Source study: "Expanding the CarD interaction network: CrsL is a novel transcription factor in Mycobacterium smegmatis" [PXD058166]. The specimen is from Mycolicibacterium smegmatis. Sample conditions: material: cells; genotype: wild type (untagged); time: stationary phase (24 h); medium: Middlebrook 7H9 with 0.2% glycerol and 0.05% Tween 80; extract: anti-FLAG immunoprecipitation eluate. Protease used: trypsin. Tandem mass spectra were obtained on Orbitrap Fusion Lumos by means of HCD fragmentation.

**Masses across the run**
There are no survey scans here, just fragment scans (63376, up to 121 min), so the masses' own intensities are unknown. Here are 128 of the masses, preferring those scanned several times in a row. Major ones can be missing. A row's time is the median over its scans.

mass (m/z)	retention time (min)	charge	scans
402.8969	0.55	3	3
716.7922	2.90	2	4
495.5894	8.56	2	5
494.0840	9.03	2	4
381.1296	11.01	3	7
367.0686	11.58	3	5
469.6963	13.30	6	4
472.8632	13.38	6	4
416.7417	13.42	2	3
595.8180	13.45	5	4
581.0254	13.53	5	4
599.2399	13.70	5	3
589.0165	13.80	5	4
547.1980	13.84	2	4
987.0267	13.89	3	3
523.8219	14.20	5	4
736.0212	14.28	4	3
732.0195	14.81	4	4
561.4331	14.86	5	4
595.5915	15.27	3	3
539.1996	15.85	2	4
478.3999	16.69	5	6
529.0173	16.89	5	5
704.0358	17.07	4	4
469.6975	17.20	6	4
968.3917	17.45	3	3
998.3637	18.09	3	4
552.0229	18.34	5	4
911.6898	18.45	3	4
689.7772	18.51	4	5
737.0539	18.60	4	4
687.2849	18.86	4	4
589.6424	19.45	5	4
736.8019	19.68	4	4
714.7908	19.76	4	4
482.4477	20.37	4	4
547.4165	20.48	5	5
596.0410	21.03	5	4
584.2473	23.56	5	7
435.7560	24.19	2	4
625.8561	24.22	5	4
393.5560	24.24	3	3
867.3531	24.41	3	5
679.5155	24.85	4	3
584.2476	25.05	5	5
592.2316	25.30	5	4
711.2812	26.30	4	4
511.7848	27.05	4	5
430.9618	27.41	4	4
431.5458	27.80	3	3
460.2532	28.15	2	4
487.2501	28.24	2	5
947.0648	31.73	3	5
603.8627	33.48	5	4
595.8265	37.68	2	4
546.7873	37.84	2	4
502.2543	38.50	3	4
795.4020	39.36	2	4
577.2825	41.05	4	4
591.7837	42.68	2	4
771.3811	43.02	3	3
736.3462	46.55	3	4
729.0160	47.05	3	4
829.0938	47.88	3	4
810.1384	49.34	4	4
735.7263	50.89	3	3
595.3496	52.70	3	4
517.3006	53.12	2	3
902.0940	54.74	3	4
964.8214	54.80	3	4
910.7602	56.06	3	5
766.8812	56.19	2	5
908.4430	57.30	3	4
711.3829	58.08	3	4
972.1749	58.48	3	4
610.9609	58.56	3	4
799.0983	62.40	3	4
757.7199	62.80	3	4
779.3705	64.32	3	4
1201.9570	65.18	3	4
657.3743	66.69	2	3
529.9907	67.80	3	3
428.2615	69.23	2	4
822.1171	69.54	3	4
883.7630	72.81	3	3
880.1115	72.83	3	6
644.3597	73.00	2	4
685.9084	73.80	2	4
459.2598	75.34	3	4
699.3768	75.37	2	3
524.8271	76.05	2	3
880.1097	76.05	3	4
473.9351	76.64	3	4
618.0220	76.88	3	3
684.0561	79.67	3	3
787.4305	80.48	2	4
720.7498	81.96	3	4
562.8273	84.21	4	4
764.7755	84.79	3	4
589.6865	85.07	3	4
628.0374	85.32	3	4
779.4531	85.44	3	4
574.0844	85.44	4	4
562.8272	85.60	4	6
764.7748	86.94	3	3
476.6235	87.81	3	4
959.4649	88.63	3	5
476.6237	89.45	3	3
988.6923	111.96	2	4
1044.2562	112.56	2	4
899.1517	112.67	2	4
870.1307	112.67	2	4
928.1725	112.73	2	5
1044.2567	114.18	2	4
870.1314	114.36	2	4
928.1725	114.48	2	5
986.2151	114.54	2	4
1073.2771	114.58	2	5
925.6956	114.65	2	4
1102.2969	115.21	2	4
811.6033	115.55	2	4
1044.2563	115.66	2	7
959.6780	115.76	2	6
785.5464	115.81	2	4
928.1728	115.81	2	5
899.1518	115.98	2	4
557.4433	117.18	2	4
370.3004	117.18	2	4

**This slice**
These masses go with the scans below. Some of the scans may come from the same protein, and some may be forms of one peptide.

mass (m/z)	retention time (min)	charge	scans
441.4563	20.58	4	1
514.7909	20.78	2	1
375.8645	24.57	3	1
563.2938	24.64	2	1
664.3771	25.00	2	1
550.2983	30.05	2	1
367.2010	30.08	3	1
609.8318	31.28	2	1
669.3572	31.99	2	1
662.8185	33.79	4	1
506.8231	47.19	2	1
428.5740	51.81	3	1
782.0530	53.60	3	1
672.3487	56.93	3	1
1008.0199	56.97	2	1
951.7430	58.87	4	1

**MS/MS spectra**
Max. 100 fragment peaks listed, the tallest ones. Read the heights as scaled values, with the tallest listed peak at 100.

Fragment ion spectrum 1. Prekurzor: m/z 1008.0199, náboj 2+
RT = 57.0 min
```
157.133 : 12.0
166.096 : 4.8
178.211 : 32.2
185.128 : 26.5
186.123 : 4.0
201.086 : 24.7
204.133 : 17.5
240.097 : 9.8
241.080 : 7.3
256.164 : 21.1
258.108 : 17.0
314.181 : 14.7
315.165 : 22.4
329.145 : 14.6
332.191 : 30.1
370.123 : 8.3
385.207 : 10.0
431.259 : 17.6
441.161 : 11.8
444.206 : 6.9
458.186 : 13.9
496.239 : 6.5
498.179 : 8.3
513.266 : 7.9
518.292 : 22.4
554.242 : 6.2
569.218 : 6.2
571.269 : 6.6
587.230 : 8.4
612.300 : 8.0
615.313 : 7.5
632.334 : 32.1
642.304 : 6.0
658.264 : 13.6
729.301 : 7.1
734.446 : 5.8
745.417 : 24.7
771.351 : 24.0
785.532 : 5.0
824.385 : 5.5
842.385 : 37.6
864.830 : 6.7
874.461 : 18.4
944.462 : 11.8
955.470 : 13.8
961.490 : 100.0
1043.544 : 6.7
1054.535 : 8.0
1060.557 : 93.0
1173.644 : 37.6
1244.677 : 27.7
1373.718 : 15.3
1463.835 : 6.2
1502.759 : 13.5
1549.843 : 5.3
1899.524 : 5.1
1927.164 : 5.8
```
Sequences that fit:
* ALAEQEEAIVSELNSVQGK (very high, 99%)
Ions assigned:
157.133,a2
185.128,b2
186.123,y2-H2O
201.086,internal AE
204.133,y2
240.097,internal EQ-H2O
256.164,b3
258.108,internal EQ
314.181,y3-H2O
315.165,y3-NH3
329.145,internal AEQ
332.191,y3
385.207,b4
431.259,y4
444.206,internal SELN
458.186,internal AEQE
496.239,b5-NH3
513.266,b5
518.292,y5
615.313,y6-NH3
632.334,y6
642.304,b6
745.417,y7
771.351,b7
842.385,b8
874.461,y8
944.462,y9-NH3
955.470,b9
961.490,y9
1054.535,b10
1060.557,y10
1173.644,y11
1244.677,y12
1373.718,y13
1502.759,y14

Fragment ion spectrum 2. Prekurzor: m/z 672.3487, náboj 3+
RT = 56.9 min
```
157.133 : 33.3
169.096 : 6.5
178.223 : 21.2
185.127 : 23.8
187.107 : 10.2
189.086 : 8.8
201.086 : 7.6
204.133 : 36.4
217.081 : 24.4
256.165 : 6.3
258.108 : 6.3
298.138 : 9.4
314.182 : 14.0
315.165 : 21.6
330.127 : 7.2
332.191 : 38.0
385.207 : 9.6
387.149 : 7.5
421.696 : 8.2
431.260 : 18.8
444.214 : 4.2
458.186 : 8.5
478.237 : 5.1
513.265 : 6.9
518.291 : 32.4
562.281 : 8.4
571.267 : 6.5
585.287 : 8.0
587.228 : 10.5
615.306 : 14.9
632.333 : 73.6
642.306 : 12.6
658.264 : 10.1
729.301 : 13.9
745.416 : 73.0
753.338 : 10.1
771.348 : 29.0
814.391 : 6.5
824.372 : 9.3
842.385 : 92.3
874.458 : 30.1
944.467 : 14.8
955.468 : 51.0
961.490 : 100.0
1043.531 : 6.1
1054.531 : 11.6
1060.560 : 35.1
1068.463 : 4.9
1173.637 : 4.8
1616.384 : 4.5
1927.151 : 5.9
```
Same neutral mass as scan 1, at another charge and at about the same time. The peaks in common include that scan's y4, y5, y6, y7, y8, y9, y10 and y11.
Sequences that fit:
* ALAEQEEAIVSELNSVQGK (very high, 99%)
Ions assigned:
157.133,a2
185.127,b2
187.107,y2-NH3
189.086,internal SE-CO
201.086,internal AE
204.133,y2
217.081,internal SE
256.165,b3
258.108,internal EQ
314.182,y3-H2O
315.165,y3-NH3
330.127,internal EEA
332.191,y3
385.207,b4
387.149,internal EQE
431.260,y4
458.186,internal AEQE
513.265,b5
518.291,y5
615.306,y6-NH3
632.333,y6
642.306,b6
745.416,y7
753.338,b7-H2O
771.348,b7
814.391,a8
824.372,b8-H2O
842.385,b8
874.458,y8
944.467,y9-NH3
955.468,b9
961.490,y9
1043.531,y10-NH3
1054.531,b10
1060.560,y10
1173.637,y11

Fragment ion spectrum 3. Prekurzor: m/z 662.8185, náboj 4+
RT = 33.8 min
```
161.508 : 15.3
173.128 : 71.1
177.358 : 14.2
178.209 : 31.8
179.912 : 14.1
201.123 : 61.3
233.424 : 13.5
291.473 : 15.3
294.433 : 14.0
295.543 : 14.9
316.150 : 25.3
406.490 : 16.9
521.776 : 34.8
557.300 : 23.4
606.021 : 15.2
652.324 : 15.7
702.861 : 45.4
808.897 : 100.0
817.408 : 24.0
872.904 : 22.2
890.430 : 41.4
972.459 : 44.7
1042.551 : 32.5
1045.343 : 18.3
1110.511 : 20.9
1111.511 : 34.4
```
Sequences that fit:
* TVDIGGYYYPDPEKTSEVM(+15.99)RPSK (high, 90%)
Ions assigned:
173.128,a2
201.123,b2
316.150,b3
702.861,y12^2
808.897,y14^2
890.430,y15^2
1110.511,y19^2
1111.511,b10-H2O

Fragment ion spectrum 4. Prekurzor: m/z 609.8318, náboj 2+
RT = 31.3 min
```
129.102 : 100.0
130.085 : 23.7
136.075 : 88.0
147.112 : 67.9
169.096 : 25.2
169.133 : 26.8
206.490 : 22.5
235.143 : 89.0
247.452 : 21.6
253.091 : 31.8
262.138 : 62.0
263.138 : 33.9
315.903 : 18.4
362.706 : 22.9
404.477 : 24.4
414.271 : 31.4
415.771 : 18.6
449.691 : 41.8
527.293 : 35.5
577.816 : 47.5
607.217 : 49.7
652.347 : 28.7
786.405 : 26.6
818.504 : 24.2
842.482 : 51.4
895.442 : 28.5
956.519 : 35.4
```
Sequences that fit:
* YVNPVMTPVAK (high, 90%)
Ions assigned:
129.102,y1-H2O
130.085,y1-NH3
136.075,imm. Y
147.112,y1
235.143,a2
263.138,b2
414.271,y4
842.482,y8
956.519,y9

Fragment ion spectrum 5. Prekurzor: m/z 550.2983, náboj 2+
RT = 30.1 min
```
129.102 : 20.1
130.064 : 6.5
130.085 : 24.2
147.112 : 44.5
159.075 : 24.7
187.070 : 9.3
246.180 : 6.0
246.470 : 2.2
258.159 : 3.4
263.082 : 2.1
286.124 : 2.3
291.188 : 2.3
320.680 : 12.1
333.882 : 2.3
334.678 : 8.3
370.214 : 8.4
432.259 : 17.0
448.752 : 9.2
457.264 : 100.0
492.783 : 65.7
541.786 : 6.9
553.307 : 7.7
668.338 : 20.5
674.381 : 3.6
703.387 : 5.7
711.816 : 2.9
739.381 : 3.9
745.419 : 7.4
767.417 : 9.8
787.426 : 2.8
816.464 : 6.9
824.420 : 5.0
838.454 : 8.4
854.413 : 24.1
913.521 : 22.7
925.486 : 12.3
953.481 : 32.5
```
Sequences that fit:
* DAPIRDWVK (very high, 99%)
Ions assigned:
129.102,y1-H2O
130.085,y1-NH3
147.112,y1
159.075,a2
187.070,b2
246.180,y2
432.259,y3
448.752,y7-NH3^2
457.264,y7^2
492.783,y8^2
541.786,p-NH3^2
553.307,b5
668.338,b6
703.387,y5
767.417,internal PIRDWV
816.464,y6
854.413,b7
913.521,y7
925.486,a8
953.481,b8

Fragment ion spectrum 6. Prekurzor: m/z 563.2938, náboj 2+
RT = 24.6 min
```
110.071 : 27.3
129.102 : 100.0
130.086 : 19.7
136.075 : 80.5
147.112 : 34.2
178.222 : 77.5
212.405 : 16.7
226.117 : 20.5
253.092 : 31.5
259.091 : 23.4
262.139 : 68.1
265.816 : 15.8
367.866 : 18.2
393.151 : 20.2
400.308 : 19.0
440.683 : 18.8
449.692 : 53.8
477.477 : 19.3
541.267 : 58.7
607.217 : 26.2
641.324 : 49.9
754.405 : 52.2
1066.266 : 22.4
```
Sequences that fit:
* EEIIEDLHK (very high, 99%)
Ions assigned:
110.071,imm. H
129.102,y1-H2O
130.086,y1-NH3
147.112,y1
259.091,b2
641.324,y5
754.405,y6

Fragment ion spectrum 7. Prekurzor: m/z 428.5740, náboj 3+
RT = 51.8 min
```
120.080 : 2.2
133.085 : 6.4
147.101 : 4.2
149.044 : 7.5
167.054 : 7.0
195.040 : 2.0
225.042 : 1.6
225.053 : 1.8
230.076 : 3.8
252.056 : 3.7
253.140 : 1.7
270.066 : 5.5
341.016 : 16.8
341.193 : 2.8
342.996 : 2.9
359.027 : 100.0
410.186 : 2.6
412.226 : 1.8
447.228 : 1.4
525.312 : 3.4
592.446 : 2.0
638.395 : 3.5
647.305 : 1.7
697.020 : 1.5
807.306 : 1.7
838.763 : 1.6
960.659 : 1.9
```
Sequences that fit:
* DNVFAVILAHGK (high, 90%)
Ions assigned:
120.080,imm. F
230.076,b2
341.193,y3
412.226,y4
525.312,y5
638.395,y6

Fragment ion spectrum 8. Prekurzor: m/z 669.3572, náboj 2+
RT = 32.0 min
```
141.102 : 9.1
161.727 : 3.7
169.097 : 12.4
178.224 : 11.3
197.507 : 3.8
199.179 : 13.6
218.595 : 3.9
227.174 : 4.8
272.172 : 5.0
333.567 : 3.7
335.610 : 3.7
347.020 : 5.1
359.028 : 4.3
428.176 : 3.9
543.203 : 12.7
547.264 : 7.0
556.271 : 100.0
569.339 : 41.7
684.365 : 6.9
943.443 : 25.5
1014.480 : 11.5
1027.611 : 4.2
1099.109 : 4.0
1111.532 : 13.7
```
Sequences that fit:
* ILPAGSDDPSLPR (very high, 99%)
Ions assigned:
141.102,internal PA-CO
169.097,internal PA
199.179,a2
227.174,b2
272.172,y2
428.176,internal PAGSD
543.203,internal PAGSDD
547.264,y11-H2O^2
556.271,y11^2
569.339,y5
684.365,y6
943.443,y9
1014.480,y10
1111.532,y11

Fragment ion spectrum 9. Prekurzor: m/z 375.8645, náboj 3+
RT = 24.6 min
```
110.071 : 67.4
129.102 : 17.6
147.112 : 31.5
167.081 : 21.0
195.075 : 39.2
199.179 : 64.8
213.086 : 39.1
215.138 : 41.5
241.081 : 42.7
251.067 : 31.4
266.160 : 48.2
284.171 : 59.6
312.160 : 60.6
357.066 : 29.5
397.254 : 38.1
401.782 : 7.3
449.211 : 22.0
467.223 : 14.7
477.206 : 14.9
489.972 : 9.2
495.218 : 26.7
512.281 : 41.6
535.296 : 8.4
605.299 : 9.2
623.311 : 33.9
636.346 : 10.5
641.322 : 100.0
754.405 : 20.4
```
Same neutral mass as scan 6, at another charge and at about the same time. Shared peaks include scan 6's y1, y5 and y6.
Sequences that fit:
* EEIIEDLHK (very high, 99%)
Ions assigned:
110.071,imm. H
129.102,y1-H2O
147.112,y1
241.081,b2-H2O
266.160,y2-H2O
284.171,y2
312.160,y5-H2O^2
397.254,y3
495.218,internal EDLH
512.281,y4
623.311,y5-H2O
641.322,y5
754.405,y6

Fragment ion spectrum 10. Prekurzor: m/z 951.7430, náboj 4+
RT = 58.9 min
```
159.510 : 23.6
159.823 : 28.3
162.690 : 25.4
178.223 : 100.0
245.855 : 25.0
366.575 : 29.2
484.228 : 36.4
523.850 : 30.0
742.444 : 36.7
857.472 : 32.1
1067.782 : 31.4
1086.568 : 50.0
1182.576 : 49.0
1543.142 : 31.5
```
Sequences that fit:
* ILAEFGDHLTEEQRVPDNLGELGALTQDPSANIIK (low, 60%)
* something unlisted (low, 40%)
Ions assigned:
742.444,y7
857.472,y8
1086.568,y10
1182.576,b21^2

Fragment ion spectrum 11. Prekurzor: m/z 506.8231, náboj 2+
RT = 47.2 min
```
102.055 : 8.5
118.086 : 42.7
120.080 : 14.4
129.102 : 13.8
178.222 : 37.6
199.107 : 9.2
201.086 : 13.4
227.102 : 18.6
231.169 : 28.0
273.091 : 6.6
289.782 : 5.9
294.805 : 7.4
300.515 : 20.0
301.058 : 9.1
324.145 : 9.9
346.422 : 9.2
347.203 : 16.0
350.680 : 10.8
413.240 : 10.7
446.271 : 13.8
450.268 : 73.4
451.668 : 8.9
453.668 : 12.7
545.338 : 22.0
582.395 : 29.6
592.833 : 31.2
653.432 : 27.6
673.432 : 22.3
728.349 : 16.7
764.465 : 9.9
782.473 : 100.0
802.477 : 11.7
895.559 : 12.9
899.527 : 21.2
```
Sequences that fit:
* KAGILVAEIV (high, 90%)
Ions assigned:
102.055,imm. E
118.086,y1
231.169,y2
413.240,y4-H2O
582.395,b6
653.432,b7
764.465,b8-H2O
782.473,b8
895.559,b9
Probably mixed in: LWHSGFLDGLPEKVVTAR, 4+, precursor 507.03. Ions: y3 347.203, y4 446.271, y5 545.338, y6 673.432, b6 728.349, y7 802.477, y8 899.527

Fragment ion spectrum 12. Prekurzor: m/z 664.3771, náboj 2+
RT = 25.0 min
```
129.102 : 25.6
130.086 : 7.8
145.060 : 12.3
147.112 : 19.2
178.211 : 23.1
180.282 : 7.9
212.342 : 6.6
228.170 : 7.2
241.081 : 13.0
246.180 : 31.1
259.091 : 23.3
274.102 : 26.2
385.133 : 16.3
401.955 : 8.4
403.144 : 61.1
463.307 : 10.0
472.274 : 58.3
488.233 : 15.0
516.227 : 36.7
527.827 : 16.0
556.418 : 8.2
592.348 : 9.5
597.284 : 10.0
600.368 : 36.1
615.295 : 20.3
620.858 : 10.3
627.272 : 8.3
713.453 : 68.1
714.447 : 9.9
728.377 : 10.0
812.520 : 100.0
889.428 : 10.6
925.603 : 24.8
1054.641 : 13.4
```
Sequences that fit:
* SGEEIVLKPEVK (very high, 99%)
Ions assigned:
129.102,y1-H2O
130.086,y1-NH3
145.060,b2
147.112,y1
228.170,y2-H2O
241.081,internal EE-H2O
246.180,y2
259.091,internal EE
274.102,b3
385.133,b4-H2O
403.144,b4
463.307,y8^2
472.274,y4
488.233,a5
516.227,b5
527.827,y9^2
592.348,y10^2
597.284,b6-H2O
600.368,y5
615.295,b6
620.858,y11^2
713.453,y6
728.377,b7
812.520,y7
925.603,y8
1054.641,y9

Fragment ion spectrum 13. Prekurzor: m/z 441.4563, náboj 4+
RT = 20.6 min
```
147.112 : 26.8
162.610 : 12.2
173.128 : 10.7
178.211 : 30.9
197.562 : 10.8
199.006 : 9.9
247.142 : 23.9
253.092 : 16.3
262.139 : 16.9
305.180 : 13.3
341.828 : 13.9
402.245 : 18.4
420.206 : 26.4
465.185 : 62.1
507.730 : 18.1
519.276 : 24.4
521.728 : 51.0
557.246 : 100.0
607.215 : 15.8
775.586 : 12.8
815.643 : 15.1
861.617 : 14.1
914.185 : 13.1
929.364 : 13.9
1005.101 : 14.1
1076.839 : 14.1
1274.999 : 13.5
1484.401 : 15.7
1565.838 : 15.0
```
Sequences that fit:
* C(+39.99)HEHRPELAMVDSAK (moderate, 65%)
* something unlisted (very low, 35%)
Ions assigned:
147.112,y1
305.180,y3
420.206,y4
465.185,b7^2
519.276,y5
521.728,b8^2
557.246,b9^2
929.364,b7

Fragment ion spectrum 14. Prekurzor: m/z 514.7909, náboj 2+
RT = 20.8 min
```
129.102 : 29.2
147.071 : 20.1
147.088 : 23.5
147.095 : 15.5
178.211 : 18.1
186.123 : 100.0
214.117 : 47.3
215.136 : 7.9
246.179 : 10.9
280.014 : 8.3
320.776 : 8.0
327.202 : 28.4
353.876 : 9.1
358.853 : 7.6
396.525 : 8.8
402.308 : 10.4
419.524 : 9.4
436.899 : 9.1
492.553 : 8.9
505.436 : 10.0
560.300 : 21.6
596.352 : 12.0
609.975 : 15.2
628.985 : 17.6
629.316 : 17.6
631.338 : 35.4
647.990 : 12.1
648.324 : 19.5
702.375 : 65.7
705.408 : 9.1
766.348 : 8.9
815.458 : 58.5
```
Sequences that fit:
* NVLAAGGAEVK (very high, 99%)
Ions assigned:
129.102,y1-H2O
186.123,a2
214.117,b2
246.179,y2
327.202,b3
560.300,y6
631.338,y7
702.375,y8
815.458,y9

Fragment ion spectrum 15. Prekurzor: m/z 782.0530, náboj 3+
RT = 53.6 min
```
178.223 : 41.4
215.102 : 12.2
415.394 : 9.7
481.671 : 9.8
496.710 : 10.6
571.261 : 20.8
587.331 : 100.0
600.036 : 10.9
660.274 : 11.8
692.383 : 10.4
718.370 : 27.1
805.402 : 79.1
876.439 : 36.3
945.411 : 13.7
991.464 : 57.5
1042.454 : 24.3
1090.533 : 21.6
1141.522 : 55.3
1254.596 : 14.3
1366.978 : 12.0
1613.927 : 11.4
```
Sequences that fit:
* GISNFHSPSDVIVDASMPAMIR (high, 90%)
Ions assigned:
215.102,internal DV
571.261,b11^2
587.331,y5
718.370,y6
805.402,y7
876.439,y8
991.464,y9
1042.454,b10
1090.533,y10
1141.522,b11
1254.596,b12

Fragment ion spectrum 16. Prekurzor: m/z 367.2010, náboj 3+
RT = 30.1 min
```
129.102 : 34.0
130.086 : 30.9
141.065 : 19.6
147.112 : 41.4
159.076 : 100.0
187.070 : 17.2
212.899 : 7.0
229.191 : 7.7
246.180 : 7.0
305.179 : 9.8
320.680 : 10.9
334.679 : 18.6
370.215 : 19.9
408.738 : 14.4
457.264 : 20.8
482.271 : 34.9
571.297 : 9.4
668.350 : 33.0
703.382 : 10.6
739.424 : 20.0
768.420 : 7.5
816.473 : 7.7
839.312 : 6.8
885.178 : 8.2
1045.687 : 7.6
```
The same neutral mass as scan 5, in a different charge state and at about the same time. Shared peaks include scan 5's b2, y1, y2, y5, y6 and y7^2.
Sequences that fit:
* DAPIRDWVK (very high, 99%)
Ions assigned:
129.102,y1-H2O
130.086,y1-NH3
147.112,y1
159.076,a2
187.070,b2
246.180,y2
305.179,y7^3
408.738,y6^2
457.264,y7^2
482.271,internal PIRD
571.297,internal IRDW
668.350,internal PIRDW
703.382,y5
816.473,y6

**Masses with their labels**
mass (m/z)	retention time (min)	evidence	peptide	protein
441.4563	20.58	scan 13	C(+39.99)HEHRPELAMVDSAK (uncertain)	Isocitrate dehydrogenase [NADP] (A0QSZ3), if the peptide is right
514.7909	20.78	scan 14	NVLAAGGAEVK	Nitroreductase (I7G8R6)
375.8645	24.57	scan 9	EEIIEDLHK	Isocitrate dehydrogenase [NADP] (A0QSZ3)
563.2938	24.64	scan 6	EEIIEDLHK	Isocitrate dehydrogenase [NADP] (A0QSZ3)
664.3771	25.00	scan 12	SGEEIVLKPEVK	Isocitrate dehydrogenase [NADP] (A0QSZ3)
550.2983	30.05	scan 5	DAPIRDWVK	Isocitrate dehydrogenase [NADP] (A0QSZ3)
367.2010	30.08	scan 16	DAPIRDWVK	Isocitrate dehydrogenase [NADP] (A0QSZ3)
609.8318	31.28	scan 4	YVNPVMTPVAK	Nitroreductase (I7G8R6)
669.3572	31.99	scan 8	ILPAGSDDPSLPR	Nitroreductase (I7G8R6)
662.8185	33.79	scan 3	TVDIGGYYYPDPEKTSEVM(+15.99)RPSK	Isocitrate dehydrogenase [NADP] (A0QSZ3)
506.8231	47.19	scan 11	KAGILVAEIV	Nitroreductase (I7G8R6)
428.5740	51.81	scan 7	DNVFAVILAHGK	Nitroreductase (I7G8R6)
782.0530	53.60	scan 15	GISNFHSPSDVIVDASMPAMIR	Isocitrate dehydrogenase [NADP] (A0QSZ3)
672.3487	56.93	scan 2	ALAEQEEAIVSELNSVQGK	Isocitrate dehydrogenase [NADP] (A0QSZ3)
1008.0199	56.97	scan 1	ALAEQEEAIVSELNSVQGK	Isocitrate dehydrogenase [NADP] (A0QSZ3)
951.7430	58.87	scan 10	ILAEFGDHLTEEQRVPDNLGELGALTQDPSANIIK (uncertain)	Isocitrate dehydrogenase [NADP] (A0QSZ3), if the peptide is right

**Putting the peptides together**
- Scans 1, 2, 3, 5, 6, 9, 12, 15 and 16: 6 peptides of Isocitrate dehydrogenase [NADP] (MSMEG_1654, A0QSZ3). These scans cover residues 206-217, 315-323, 339-360, 466-474 and 693-734 of its 743 residues. Scans 10 and 13 may belong here too.
- Scans 4, 7, 8, 11 and 14: 5 peptides of Nitroreductase (MSMEI_3122, I7G8R6). These scans cover residues 28-38, 67-78, 84-94, 107-119 and 127-136 of its 136 residues.